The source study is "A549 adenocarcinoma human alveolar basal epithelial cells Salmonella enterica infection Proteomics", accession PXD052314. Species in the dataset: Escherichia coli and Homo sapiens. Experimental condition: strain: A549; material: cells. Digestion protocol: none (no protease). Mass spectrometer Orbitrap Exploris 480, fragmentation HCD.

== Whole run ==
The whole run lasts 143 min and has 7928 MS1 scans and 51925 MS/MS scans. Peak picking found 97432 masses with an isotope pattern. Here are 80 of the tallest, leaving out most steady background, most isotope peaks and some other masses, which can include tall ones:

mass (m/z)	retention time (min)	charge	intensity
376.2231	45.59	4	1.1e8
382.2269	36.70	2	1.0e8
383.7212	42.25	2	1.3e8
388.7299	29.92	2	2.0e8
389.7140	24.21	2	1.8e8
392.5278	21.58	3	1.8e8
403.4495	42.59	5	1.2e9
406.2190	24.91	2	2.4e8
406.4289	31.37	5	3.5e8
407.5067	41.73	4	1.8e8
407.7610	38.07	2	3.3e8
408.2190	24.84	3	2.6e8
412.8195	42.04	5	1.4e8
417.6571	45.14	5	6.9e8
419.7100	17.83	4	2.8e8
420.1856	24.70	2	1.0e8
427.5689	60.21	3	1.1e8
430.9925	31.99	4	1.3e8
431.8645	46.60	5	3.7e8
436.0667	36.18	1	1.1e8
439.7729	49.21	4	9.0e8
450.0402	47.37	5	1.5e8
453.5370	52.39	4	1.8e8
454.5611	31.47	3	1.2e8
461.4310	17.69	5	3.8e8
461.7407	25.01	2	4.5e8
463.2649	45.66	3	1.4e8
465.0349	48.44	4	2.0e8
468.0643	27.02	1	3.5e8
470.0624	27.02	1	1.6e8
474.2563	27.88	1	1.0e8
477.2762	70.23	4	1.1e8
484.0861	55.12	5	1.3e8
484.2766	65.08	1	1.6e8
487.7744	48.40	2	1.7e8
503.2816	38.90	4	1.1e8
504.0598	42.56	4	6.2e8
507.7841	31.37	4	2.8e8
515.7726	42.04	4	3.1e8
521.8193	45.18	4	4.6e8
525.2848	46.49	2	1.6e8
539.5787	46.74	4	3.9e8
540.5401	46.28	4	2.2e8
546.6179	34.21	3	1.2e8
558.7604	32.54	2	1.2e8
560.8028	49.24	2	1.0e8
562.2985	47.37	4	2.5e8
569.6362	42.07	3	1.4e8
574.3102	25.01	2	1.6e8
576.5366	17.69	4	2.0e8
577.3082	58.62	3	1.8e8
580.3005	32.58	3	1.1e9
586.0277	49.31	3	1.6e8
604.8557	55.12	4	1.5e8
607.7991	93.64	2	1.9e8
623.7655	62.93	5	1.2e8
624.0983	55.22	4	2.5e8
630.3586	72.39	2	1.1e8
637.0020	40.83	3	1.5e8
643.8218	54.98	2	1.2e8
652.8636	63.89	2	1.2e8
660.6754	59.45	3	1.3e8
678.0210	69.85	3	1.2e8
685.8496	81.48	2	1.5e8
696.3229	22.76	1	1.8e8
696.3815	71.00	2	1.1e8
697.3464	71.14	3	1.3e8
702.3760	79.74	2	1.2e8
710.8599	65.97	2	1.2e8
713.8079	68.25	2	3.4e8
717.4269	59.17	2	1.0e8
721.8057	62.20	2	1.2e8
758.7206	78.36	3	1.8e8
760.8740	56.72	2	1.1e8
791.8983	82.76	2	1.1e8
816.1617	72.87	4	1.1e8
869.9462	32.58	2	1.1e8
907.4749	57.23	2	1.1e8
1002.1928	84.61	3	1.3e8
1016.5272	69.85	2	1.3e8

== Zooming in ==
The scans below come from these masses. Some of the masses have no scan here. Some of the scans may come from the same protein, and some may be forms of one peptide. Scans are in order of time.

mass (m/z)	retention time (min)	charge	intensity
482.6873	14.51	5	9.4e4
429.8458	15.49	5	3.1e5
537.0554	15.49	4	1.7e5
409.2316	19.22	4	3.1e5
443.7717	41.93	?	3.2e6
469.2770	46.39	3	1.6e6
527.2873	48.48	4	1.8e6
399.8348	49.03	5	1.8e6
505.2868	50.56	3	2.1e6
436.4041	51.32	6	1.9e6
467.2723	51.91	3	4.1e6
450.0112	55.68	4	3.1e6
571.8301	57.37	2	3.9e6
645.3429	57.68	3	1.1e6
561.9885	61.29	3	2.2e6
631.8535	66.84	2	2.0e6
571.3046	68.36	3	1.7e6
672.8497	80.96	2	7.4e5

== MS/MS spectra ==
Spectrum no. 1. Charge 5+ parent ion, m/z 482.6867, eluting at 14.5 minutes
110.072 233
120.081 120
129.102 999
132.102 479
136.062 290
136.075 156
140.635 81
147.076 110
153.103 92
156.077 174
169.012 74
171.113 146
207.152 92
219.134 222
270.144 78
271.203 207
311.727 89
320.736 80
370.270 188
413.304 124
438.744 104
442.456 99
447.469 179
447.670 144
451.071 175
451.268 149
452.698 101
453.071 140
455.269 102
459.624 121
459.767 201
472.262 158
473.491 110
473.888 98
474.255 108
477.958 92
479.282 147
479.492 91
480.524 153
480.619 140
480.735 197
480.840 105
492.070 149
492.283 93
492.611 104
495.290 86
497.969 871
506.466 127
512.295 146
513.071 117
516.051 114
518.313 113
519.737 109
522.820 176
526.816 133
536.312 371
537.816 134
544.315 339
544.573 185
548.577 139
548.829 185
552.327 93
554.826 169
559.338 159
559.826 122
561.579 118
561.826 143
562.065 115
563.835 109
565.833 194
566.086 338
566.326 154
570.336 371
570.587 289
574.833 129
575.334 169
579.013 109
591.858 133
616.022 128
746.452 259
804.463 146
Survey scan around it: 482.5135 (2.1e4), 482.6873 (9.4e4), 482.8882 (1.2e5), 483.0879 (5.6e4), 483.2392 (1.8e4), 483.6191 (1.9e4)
Candidates:
1. RKKKVVHRTATADDKKLQSSL, probability 95%
From: Transcription factor BTF3 homolog 4 (BTF3L4, Q96K17)
Ion assignments: imm. H = 110.072; y1 = 132.102; b3^2 = 207.152; y2 = 219.134; b4^2 = 271.203; b5-H2O^2 = 311.727; b5^2 = 320.736; b6^2 = 370.270; b3 = 413.304; b12^3 = 459.624; y8^2 = 459.767; precursor-NH3^5 = 479.282; b13^3 = 497.969; b14^3 = 536.312; b15^3 = 579.013; b13^2 = 746.452

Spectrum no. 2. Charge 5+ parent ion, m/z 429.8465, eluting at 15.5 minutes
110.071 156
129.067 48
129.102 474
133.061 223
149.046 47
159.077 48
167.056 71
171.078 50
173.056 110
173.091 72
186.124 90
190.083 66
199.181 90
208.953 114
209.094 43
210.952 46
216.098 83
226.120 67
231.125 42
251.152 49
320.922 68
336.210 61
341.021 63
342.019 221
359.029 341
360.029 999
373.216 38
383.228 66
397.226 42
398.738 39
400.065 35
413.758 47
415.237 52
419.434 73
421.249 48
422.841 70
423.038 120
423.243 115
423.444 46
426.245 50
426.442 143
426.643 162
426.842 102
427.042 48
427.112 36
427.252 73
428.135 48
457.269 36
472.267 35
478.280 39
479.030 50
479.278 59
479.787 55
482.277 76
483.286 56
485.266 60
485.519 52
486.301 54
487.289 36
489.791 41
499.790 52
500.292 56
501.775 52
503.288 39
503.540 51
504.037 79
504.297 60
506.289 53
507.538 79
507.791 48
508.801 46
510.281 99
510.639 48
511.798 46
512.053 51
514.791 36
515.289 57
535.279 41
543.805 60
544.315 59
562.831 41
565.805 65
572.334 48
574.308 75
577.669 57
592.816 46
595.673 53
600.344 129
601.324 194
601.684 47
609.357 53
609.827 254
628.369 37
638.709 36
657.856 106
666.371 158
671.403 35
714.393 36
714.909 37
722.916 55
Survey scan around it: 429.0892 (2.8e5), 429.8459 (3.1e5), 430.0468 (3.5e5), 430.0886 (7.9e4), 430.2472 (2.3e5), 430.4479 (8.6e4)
Candidates:
1. TNKATGKLIAQGRHTKHLGN, probability 90%
From: Acyl-coenzyme A thioesterase 13 (ACOT13, Q9NPJ3)
Ion assignments: imm. H = 110.071; y1 = 133.061; y2-NH3 = 173.056; y2 = 190.083; b2 = 216.098; b4-H2O = 397.226; b8-H2O^2 = 398.738; b4 = 415.237; precursor-H2O^5 = 426.245; precursor-NH3^5 = 426.442; precursor-NH3^5 M+1 = 426.643; precursor-NH3^5 M+2 = 426.842; precursor-NH3^5 M+3 = 427.042; y13^3 = 482.277; y9^2 = 510.281; y10-NH3^2 = 565.805; y10^2 = 574.308; y16^3 = 577.669; y11-NH3^2 = 601.324; y11^2 = 609.827; y12-NH3^2 = 657.856; y12^2 = 666.371; y13-NH3^2 = 714.393; y13^2 = 722.916

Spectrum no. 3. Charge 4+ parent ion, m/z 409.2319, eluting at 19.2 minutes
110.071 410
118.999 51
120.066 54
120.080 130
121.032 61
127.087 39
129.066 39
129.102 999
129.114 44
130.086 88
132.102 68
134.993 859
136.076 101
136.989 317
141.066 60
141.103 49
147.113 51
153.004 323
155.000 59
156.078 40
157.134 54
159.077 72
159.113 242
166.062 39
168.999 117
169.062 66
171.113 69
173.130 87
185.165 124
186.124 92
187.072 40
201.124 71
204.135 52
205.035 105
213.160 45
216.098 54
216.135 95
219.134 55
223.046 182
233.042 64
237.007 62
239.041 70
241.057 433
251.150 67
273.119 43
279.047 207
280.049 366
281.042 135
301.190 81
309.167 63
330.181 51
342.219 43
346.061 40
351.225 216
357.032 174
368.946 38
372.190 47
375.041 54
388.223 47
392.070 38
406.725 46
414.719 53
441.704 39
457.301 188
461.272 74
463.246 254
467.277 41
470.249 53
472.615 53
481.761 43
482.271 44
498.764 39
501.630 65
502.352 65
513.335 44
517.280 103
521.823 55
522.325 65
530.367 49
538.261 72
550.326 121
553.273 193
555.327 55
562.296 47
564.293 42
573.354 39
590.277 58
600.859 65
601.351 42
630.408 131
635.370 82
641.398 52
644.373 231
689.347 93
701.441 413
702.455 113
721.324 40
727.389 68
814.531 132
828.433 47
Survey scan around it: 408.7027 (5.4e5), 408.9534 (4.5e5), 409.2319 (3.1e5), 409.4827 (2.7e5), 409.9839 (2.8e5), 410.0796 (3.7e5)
Candidates:
1. MSKSSAEVIAQARKK, probability 99%
From: Dihydropyrimidinase-related protein 2 (DPYSL2, Q16555)
Ion assignments: y1-H2O = 129.102; imm. R = 129.114; y1-NH3 = 130.086; y1 = 147.113; y6^2 = 351.225; y8^2 = 457.301; y13^3 = 472.615; y14^3 = 501.630; y4 = 502.352; y9^2 = 521.823; y9^2 M+1 = 522.325; y11^2 = 600.859; y5 = 630.408; y12-H2O^2 = 635.370; y12^2 = 644.373; y6 = 701.441; b7 = 721.324; y7 = 814.531

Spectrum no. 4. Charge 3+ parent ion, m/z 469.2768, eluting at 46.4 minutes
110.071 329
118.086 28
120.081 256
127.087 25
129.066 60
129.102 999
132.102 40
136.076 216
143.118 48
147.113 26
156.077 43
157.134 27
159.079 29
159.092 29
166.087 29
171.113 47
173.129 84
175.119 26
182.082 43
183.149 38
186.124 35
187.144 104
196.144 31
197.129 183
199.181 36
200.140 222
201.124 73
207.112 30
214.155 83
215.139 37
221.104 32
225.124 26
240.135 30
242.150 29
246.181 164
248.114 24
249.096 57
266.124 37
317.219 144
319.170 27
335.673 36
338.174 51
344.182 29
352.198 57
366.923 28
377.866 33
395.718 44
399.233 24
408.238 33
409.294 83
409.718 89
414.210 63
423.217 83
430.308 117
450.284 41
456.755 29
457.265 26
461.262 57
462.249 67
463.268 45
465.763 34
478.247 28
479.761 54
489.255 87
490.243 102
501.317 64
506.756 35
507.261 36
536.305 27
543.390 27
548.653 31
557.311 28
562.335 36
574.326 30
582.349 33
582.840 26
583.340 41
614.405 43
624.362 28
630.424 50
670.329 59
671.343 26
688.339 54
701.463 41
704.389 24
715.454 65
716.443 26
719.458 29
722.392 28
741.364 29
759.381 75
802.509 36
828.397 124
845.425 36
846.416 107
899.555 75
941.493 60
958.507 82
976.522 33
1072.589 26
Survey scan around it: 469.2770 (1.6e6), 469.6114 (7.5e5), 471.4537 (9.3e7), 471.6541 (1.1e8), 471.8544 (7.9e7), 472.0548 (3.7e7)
Candidates:
1. QIQHPTASLIAKV, probability 99%
From: T-complex protein 1 subunit zeta (CCT6A, P40227) (or a close relative)
Ion assignments: imm. H = 110.071; y1 = 118.086; a2 = 214.155; b2-NH3 = 225.124; b2 = 242.150; y2 = 246.181; y3 = 317.219; b6-H2O^2 = 344.182; b3-H2O = 352.198; b8-H2O^2 = 423.217; y4 = 430.308; y9^2 = 450.284; precursor-H2O^3 = 463.268; b9-H2O^2 = 479.761; b4-H2O = 489.255; b4-NH3 = 490.243; b4 = 507.261; b10-H2O^2 = 536.305; y5 = 543.390; y11-NH3^2 = 574.326; y11^2 = 582.840; y6 = 630.424; b6-NH3 = 688.339; y7 = 701.463; b7-NH3 = 759.381; y8 = 802.509; b8-H2O = 845.425; b8-NH3 = 846.416; y9 = 899.555; b9-H2O = 958.507; b9 = 976.522; b10-NH3 = 1072.589

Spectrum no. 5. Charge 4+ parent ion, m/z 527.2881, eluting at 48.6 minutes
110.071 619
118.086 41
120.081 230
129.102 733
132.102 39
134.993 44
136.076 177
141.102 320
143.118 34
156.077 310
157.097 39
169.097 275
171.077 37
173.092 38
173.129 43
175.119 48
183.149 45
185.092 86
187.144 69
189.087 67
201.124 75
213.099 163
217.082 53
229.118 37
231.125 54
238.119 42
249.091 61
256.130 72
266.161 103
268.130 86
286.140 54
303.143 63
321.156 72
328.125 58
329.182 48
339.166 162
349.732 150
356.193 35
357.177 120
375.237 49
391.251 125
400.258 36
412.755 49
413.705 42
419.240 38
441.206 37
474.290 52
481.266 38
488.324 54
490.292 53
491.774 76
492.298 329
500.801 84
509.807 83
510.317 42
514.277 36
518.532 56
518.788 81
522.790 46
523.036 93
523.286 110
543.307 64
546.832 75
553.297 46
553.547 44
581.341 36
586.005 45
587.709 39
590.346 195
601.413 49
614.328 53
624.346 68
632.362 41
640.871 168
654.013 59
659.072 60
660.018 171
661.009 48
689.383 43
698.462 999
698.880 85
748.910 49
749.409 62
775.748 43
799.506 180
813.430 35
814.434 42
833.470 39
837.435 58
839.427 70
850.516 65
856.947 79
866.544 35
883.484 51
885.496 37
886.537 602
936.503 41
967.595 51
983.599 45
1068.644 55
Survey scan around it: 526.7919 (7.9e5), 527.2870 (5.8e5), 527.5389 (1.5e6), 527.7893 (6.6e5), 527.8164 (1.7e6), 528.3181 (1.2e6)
Candidates:
1. KHKSETDTSLIRGLVLDHG, probability 99%
From: T-complex protein 1 subunit zeta (CCT6A, P40227)
Ion assignments: imm. H = 110.071; y2 = 213.099; b2 = 266.161; y3 = 328.125; b6^2 = 356.193; b7^2 = 413.705; y4 = 441.206; y9^2 = 490.292; precursor-H2O^4 = 522.790; precursor-NH3^4 = 523.036; precursor-NH3^4 M+1 = 523.286; y10^2 = 546.832; y11-H2O^2 = 581.341; y11^2 = 590.346; y17^3 = 614.328; y12-NH3^2 = 632.362; y12^2 = 640.871; y18^3 = 660.018; y13-H2O^2 = 689.383; b12^2 = 698.880; y14^2 = 748.910; y14^2 M+1 = 749.409; y15^2 = 813.430; b15^2 = 833.470; y16^2 = 856.947
Apparently also in the isolation window: APSTPLLTVR, charge 2, m/z 527.82; its peaks: b2 = 169.097; y1 = 175.119; b3 = 256.130; b4 = 357.177; y3 = 375.237; y7 = 799.506; y8 = 886.537

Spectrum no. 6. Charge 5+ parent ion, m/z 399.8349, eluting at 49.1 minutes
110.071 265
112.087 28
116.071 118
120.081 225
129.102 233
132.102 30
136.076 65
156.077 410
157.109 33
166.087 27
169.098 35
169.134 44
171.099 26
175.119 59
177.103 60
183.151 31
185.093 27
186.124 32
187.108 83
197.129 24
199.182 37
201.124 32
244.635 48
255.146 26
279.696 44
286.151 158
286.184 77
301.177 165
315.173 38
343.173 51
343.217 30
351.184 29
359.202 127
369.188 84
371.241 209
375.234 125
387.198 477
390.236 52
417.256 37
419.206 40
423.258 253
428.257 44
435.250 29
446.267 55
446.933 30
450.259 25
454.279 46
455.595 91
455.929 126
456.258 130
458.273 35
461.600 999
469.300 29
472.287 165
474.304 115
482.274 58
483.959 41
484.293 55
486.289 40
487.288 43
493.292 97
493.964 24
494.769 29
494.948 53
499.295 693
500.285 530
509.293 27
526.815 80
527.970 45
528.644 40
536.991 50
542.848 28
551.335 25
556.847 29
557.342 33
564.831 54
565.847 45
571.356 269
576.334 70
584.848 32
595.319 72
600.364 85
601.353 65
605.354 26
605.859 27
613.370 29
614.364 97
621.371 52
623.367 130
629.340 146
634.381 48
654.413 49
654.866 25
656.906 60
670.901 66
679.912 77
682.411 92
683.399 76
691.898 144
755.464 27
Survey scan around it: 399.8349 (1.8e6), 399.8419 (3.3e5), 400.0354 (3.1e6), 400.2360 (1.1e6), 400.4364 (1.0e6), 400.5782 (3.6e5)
Candidates:
1. RETLIDVARTSLRTKVH, probability 99%
From: T-complex protein 1 subunit zeta (CCT6A, P40227)
Ion assignments: imm. H = 110.071; imm. R-NH3 = 112.087; y1 = 156.077; internal SL = 201.124; y2 = 255.146; b2 = 286.151; a3 = 359.202; b3-H2O = 369.188; internal LRT = 371.241; b3 = 387.198; y10^3 = 390.236; y11^3 = 423.258; internal RTSL = 458.273; y12^3 = 461.600; a4 = 472.287; b4-H2O = 482.274; y4 = 484.293; y13^3 = 499.295; b4 = 500.285; y14^3 = 536.991; y10-NH3^2 = 576.334; y10^2 = 584.848; b5 = 613.370; y5-NH3 = 623.367; y11^2 = 634.381; y12^2 = 691.898
Apparently also in the isolation window: FDRPLPVSRL, charge 3, m/z 400.57; its peaks: y1 = 132.102; y3 = 375.234; b3 = 419.206; y4 = 474.304; y5 = 571.356; b5 = 629.340

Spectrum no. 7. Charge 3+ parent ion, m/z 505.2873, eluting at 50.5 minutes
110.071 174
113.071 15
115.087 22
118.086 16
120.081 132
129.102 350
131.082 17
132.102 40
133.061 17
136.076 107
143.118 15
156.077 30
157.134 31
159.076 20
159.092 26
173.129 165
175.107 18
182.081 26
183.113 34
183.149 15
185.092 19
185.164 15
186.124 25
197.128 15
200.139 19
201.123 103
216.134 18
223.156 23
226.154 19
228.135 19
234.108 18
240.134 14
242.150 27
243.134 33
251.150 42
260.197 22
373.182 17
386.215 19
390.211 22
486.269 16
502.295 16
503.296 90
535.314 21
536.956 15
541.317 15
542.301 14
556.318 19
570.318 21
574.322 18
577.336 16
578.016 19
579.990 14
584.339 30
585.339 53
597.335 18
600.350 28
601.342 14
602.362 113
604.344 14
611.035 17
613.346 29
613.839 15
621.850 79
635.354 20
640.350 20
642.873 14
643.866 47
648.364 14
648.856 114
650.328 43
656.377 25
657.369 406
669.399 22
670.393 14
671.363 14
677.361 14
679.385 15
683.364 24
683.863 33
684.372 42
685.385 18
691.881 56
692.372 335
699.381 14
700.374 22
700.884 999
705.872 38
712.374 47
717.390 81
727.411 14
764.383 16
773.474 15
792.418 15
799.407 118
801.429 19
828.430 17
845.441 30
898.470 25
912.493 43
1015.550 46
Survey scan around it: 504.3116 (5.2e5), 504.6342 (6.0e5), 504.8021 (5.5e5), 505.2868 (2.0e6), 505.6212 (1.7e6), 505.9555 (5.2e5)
Candidates:
1. ISAARGLQDVLRTN, probability 99%
From: T-complex protein 1 subunit zeta (CCT6A, P40227)
Ion assignments: internal SA-CO = 131.082; y1 = 133.061; internal SA = 159.076; a2 = 173.129; b2-H2O = 183.113; b2 = 201.123; y2 = 234.108; internal LQ = 242.150; y3-NH3 = 373.182; internal SAAR = 386.215; y3 = 390.211; y4-NH3 = 486.269; y4 = 503.296; b6 = 556.318; y5-NH3 = 585.339; y5 = 602.362; y11^2 = 621.850; y12-H2O^2 = 648.364; y12-NH3^2 = 648.856; y12^2 = 657.369; b7 = 669.399; y13-H2O^2 = 691.881; y13-NH3^2 = 692.372; y6-H2O = 699.381; y13^2 = 700.884; y6 = 717.390; y7-NH3 = 828.430; y7 = 845.441; b9 = 912.493; y9 = 1015.550

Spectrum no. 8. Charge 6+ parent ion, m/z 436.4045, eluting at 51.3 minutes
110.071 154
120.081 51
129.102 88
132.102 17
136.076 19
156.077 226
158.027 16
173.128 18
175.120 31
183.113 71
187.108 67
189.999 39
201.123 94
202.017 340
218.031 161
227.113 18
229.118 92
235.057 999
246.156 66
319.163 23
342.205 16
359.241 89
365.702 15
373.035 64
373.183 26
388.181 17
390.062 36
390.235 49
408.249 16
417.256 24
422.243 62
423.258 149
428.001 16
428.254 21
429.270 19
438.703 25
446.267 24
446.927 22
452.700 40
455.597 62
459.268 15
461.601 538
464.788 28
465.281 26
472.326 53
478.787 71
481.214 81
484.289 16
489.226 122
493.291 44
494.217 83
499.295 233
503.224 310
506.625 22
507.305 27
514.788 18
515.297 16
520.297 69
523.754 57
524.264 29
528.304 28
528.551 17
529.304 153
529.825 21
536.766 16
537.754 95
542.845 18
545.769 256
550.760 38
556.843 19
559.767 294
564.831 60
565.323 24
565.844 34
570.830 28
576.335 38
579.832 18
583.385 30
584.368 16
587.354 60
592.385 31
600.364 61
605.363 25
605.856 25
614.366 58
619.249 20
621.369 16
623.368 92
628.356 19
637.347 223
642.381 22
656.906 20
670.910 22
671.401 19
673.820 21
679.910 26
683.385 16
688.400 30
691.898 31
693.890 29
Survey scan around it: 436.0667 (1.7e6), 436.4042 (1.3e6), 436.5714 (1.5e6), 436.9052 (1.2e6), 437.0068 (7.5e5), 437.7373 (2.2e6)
Against scan 6, the neutral mass is about 618.25 Da heavier. Recurring here: scan 6's y1, y4, y10^3, y11^3, y12^2, y12^3 and y13^3.
Candidates:
1. SREMDRETLIDVARTSLRTKVH, probability 99%
From: T-complex protein 1 subunit zeta (CCT6A, P40227)
Ion assignments: imm. H = 110.071; y1 = 156.077; b2-NH3 = 227.113; internal LID = 342.205; b3 = 373.183; b6^2 = 388.181; y10^3 = 390.235; y11^3 = 423.258; b7^2 = 452.700; y12^3 = 461.601; y4 = 484.289; b8-H2O^2 = 494.217; y13^3 = 499.295; b8^2 = 503.224; b9-H2O^2 = 550.760; b9^2 = 559.767; y10-NH3^2 = 576.335; b5 = 619.249; y5-NH3 = 623.368; b11^2 = 673.820; y12-NH3^2 = 683.385; y12^2 = 691.898
Apparently also in the isolation window: RSGSSRVLITTDLLAR, charge 4, m/z 437.01; its peaks: y1 = 175.120; y2 = 246.156; y3 = 359.241; y4 = 472.326; y5 = 587.354; y6 = 688.400

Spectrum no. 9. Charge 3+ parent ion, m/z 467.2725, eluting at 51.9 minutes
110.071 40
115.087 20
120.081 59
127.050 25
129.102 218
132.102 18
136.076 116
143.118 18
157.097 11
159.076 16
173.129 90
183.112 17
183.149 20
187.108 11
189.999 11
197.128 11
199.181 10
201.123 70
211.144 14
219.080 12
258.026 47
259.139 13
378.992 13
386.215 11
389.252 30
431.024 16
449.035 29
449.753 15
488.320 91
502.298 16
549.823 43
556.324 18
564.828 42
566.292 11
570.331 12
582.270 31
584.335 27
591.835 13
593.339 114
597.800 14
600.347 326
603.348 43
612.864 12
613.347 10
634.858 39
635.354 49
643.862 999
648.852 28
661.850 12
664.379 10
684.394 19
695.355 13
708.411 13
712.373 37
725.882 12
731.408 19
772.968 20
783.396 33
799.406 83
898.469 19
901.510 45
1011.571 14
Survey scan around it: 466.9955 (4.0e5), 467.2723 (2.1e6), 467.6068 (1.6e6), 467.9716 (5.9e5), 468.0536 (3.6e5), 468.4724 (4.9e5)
Compared with scan 7, the neutral mass is about 114.04 Da lighter. Recurring here: that scan's b2 and b6. Shifted by that mass: scan 7's y4 to 389.252 (y3 here), y5 to 488.320 (y4 here), y6 to 603.348 (y5 here), y7 to 731.408 (y6 here), y9 to 901.510 (y8 here).
Candidates:
1. ISAARGLQDVLRT, probability 99%
From: T-complex protein 1 subunit zeta (CCT6A, P40227)
Ion assignments: internal SA = 159.076; a2 = 173.129; b2-H2O = 183.112; b2 = 201.123; y2-NH3 = 259.139; internal SAAR = 386.215; y3 = 389.252; y4 = 488.320; b6 = 556.324; y10^2 = 564.828; y11-NH3^2 = 591.835; y11^2 = 600.347; y5 = 603.348; y12-H2O^2 = 634.858; y12-NH3^2 = 635.354; y12^2 = 643.862; y6 = 731.408; y8 = 901.510; b10 = 1011.571

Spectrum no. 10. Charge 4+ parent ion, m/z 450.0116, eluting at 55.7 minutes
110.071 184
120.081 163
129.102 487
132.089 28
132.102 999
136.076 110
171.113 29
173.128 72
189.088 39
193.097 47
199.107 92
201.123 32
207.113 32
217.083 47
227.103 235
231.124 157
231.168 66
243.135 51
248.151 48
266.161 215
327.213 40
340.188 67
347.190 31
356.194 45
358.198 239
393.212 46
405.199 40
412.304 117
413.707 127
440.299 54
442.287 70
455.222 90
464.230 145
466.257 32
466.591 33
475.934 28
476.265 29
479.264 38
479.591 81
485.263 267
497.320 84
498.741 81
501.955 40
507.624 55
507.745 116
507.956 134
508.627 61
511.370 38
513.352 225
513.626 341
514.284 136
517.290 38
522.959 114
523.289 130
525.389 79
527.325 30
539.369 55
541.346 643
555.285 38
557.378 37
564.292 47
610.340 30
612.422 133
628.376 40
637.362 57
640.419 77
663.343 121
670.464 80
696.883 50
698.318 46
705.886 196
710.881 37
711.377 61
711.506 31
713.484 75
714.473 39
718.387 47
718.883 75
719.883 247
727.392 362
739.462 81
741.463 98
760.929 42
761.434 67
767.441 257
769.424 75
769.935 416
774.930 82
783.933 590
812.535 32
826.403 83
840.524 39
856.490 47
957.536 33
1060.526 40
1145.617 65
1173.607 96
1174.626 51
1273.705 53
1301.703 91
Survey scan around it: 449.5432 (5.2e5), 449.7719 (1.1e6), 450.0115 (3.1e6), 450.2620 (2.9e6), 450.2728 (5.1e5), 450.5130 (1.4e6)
Against scan 5, the neutral mass is about 309.11 Da lighter. Recurring here: that scan's b2, b6^2 and b7^2. Moved by the same mass: that scan's y4 to 132.102 (y1 here).
Candidates:
1. KHKSETDTSLIRGLVL, probability 99%
From: T-complex protein 1 subunit zeta (CCT6A, P40227)
Ion assignments: imm. H = 110.071; b3^3 = 132.089; y1 = 132.102; y2 = 231.168; b2-H2O = 248.151; b2 = 266.161; internal IRG = 327.213; b6-H2O^2 = 347.190; b6^2 = 356.194; b7^2 = 413.707; internal LIRG = 440.299; b8-H2O^2 = 455.222; b8^2 = 464.230; b12^3 = 466.257; b12^3 M+1 = 466.591; b13^3 = 485.263; b9-H2O^2 = 498.741; b9^2 = 507.745; b14^3 = 522.959; b14^3 M+1 = 523.289; b10-H2O^2 = 555.285; y5 = 557.378; b10^2 = 564.292; y6 = 670.464; b6 = 711.377; b13-H2O^2 = 718.387; b13-NH3^2 = 718.883; b13^2 = 727.392; b14-H2O^2 = 774.930; b14^2 = 783.933; b7 = 826.403

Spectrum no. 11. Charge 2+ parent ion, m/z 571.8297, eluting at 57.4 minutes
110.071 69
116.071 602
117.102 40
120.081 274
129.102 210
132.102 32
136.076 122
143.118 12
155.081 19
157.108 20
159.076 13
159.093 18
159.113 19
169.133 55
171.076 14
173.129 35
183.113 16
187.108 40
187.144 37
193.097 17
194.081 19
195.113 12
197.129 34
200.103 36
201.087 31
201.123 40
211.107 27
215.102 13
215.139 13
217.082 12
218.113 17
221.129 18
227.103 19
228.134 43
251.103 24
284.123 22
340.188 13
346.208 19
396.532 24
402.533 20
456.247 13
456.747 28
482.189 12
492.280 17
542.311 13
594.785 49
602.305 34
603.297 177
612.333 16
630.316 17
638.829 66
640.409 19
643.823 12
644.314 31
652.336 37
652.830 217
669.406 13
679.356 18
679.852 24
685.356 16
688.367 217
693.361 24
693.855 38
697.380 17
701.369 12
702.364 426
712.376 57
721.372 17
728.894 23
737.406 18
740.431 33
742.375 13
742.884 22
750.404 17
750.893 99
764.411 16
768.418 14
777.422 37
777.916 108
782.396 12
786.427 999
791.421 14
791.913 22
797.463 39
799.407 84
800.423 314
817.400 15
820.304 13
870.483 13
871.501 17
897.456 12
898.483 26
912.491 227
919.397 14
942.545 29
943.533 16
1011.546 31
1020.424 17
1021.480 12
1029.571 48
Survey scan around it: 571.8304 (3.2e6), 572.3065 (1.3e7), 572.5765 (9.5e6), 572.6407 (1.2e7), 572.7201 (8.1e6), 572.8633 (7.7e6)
Relative to scan 7, this peptide measures about 371.20 Da lighter. The peaks in common include that scan's b2, b7 and b9. Shifted by that mass: that scan's y4 to 132.102 (y1 here).
Candidates:
1. ISAARGLQDVL, probability 90%
From: T-complex protein 1 subunit zeta (CCT6A, P40227)
Ion assignments: y1 = 132.102; a2 = 173.129; b2-H2O = 183.113; b2 = 201.123; y4-H2O = 456.247; b9^2 = 456.747; b7 = 669.406; b8 = 797.463; y8 = 871.501; b9 = 912.491; y9 = 942.545; y10 = 1029.571

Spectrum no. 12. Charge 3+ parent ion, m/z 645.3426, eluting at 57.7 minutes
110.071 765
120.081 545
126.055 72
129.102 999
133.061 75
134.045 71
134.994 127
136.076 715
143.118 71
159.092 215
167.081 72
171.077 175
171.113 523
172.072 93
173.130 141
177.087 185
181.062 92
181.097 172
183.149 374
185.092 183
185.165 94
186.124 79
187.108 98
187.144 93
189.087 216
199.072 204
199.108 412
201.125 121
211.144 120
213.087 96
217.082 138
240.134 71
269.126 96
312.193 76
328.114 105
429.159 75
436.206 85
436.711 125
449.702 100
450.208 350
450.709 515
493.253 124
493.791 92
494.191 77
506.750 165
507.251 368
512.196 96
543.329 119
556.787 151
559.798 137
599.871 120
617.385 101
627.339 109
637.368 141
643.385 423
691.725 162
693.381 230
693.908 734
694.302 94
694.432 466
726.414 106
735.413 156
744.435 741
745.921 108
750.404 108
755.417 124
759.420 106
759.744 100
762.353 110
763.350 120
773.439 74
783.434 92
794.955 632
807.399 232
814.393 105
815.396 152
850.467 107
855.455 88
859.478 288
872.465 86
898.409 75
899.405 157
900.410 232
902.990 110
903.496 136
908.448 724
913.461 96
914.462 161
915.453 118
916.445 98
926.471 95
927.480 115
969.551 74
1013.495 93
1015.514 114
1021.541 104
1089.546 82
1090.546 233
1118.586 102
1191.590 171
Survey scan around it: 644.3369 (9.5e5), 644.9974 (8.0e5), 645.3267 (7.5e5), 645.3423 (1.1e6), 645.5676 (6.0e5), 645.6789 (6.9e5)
Candidates:
1. ESETTTSLVLERSLNRV, probability 99%
From: Single-stranded DNA-binding protein, mitochondrial (SSBP1, Q04837)
Ion assignments: a2 = 189.087; b2-H2O = 199.072; b2 = 217.082; b3-H2O = 328.114; b4-H2O = 429.159; y8^2 = 493.791; y9^2 = 543.329; y10^2 = 599.871; y11^2 = 643.385; y12^2 = 693.908; y14^2 = 794.955; y15-H2O^2 = 850.467; y15^2 = 859.478; y16^2 = 902.990; y16^2 M+1 = 903.496; y8-NH3 = 969.551

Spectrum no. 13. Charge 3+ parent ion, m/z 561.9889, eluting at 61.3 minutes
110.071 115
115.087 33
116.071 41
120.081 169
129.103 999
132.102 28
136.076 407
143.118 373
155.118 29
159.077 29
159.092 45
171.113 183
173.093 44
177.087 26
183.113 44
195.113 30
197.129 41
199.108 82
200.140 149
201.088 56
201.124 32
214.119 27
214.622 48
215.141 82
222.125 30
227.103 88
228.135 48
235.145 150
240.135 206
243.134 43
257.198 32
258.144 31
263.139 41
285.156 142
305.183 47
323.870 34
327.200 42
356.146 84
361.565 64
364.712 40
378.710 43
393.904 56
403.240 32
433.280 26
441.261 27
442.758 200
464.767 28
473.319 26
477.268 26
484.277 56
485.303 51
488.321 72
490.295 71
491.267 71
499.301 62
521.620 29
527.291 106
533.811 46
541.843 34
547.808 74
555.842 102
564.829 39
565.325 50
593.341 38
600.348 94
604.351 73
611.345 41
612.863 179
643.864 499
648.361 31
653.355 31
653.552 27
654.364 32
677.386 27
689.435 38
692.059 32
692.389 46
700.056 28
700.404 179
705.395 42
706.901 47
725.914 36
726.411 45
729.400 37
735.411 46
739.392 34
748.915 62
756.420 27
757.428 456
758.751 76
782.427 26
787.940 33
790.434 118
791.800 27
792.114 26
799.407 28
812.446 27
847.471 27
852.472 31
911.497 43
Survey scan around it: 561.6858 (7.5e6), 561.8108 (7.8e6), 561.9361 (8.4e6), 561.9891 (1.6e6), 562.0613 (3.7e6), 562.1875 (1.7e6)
Against scan 9, the neutral mass is about 284.15 Da heavier. Recurring here: scan 9's y4, y10^2, y11^2 and y12^2.
Candidates:
1. AVNISAARGLQDVLRT, probability 90%
From: T-complex protein 1 subunit zeta (CCT6A, P40227)
Ion assignments: a2 = 143.118; b2 = 171.113; b3 = 285.156; y4 = 488.321; y10^2 = 564.829; y11^2 = 600.348; y12^2 = 643.864; b13^2 = 648.361; y13^2 = 700.404; y14-NH3^2 = 748.915; y14^2 = 757.428

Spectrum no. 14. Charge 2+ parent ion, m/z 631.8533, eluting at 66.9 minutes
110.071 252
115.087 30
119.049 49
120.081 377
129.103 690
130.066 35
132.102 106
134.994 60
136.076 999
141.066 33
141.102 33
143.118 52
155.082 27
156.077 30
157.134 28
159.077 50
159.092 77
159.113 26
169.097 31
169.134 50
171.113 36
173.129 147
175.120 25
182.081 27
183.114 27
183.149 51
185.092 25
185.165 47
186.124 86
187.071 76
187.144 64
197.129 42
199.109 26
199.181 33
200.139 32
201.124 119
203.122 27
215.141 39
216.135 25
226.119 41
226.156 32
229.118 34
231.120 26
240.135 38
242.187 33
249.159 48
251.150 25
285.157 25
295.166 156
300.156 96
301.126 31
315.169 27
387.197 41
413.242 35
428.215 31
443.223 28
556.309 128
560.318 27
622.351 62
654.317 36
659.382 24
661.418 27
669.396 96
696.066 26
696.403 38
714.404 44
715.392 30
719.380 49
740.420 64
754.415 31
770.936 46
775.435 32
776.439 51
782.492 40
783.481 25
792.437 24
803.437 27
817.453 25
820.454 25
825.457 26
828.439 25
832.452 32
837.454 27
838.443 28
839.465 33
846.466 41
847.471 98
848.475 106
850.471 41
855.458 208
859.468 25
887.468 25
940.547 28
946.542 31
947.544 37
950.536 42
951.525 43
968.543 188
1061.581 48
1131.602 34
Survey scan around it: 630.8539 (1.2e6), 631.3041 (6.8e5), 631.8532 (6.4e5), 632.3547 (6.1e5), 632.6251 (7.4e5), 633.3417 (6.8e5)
Candidates:
1. GELLKQADLYI, probability 99%
From: T-complex protein 1 subunit zeta (CCT6A, P40227) (or a close relative)
Ion assignments: y1 = 132.102; imm. Y = 136.076; a2 = 159.077; b2 = 187.071; y2 = 295.166; b3 = 300.156; b4 = 413.242; internal QADL = 428.215; internal KQAD = 443.223; b6 = 669.396; y7-H2O = 832.452; b8-H2O = 837.454; y7 = 850.471; b8 = 855.458; a9 = 940.547; b9-H2O = 950.536; b9-NH3 = 951.525; b9 = 968.543; b10 = 1131.602

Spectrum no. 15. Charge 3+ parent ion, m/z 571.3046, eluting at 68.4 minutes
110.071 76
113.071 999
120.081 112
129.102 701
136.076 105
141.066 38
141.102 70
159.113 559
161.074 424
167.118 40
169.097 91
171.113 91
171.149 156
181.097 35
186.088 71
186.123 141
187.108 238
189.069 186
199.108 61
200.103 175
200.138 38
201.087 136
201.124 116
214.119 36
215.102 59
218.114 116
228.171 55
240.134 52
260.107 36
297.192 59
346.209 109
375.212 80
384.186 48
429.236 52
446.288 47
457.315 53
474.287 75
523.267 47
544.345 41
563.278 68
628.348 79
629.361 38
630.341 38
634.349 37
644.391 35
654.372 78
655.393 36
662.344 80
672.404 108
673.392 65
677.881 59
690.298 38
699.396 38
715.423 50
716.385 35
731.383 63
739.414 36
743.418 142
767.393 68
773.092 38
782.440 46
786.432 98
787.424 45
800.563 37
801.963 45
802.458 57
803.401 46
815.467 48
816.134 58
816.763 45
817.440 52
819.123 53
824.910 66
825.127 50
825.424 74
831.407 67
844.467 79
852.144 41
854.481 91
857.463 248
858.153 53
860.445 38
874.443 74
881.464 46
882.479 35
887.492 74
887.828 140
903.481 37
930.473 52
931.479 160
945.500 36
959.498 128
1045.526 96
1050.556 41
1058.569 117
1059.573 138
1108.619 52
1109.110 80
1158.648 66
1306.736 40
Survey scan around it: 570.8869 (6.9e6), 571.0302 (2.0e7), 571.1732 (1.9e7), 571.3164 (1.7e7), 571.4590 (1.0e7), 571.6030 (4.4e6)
Candidates: no confident match

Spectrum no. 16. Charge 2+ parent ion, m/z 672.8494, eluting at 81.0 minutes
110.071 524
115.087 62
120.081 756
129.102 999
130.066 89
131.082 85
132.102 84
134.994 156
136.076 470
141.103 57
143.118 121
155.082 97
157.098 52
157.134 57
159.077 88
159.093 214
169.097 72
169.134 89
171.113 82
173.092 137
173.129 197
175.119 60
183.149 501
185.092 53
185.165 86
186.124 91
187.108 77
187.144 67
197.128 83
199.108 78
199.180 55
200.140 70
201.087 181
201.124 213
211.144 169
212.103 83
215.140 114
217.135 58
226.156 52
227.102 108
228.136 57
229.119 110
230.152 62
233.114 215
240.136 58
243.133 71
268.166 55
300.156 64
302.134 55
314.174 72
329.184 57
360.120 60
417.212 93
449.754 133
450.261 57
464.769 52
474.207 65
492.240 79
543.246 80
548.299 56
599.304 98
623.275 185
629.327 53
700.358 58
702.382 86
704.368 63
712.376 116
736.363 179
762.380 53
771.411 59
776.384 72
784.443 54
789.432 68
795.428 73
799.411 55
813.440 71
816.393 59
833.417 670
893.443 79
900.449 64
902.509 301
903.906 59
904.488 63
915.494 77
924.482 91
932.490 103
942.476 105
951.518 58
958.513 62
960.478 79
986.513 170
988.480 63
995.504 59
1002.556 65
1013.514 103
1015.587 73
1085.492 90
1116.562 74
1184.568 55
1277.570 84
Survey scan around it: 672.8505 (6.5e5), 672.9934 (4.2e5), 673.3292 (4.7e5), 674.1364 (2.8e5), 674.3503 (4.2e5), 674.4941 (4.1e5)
Candidates:
1. AELADVLTEAVVD, probability 90%
From: T-complex protein 1 subunit zeta (CCT6A, P40227)
Ion assignments: a2 = 173.092; b2 = 201.087; y2 = 233.114; b3 = 314.174; b6 = 599.304; b7 = 712.376; b8-H2O = 795.428; b8 = 813.440; b9-H2O = 924.482; b9 = 942.476; y9 = 960.478; b10-H2O = 995.504; b10 = 1013.514

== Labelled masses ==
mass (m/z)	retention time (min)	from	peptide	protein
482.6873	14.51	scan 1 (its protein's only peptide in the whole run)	RKKKVVHRTATADDKKLQSSL	BTF3L4 (rests on one peptide)
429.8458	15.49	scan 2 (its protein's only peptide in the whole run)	TNKATGKLIAQGRHTKHLGN	ACOT13 (rests on one peptide)
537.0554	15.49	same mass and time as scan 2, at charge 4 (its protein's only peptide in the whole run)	TNKATGKLIAQGRHTKHLGN	ACOT13 (rests on one peptide)
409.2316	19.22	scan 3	MSKSSAEVIAQARKK	DPYSL2
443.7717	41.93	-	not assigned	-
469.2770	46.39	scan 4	QIQHPTASLIAKV	CCT6A (or a close relative)
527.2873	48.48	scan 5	KHKSETDTSLIRGLVLDHG	CCT6A
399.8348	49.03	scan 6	RETLIDVARTSLRTKVH	CCT6A
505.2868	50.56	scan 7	ISAARGLQDVLRTN	CCT6A
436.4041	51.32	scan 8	SREMDRETLIDVARTSLRTKVH	CCT6A
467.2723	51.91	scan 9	ISAARGLQDVLRT	CCT6A
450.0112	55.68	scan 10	KHKSETDTSLIRGLVL	CCT6A
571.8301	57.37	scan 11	ISAARGLQDVL	CCT6A
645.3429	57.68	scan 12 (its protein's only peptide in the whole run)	ESETTTSLVLERSLNRV	SSBP1 (rests on one peptide)
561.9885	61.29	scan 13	AVNISAARGLQDVLRT	CCT6A
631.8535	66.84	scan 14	GELLKQADLYI	CCT6A (or a close relative)
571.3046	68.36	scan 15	not assigned	-
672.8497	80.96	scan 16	AELADVLTEAVVD	CCT6A

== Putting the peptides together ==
- Scans 4, 5, 6, 7, 8, 9, 10, 11, 13, 14 and 16: 11 peptides of T-complex protein 1 subunit zeta (CCT6A, P40227). These scans cover residues 21-37, 68-80, 100-110, 140-174 and 197-215 of its 531 residues. 2 of the peptides could also come from a close relative.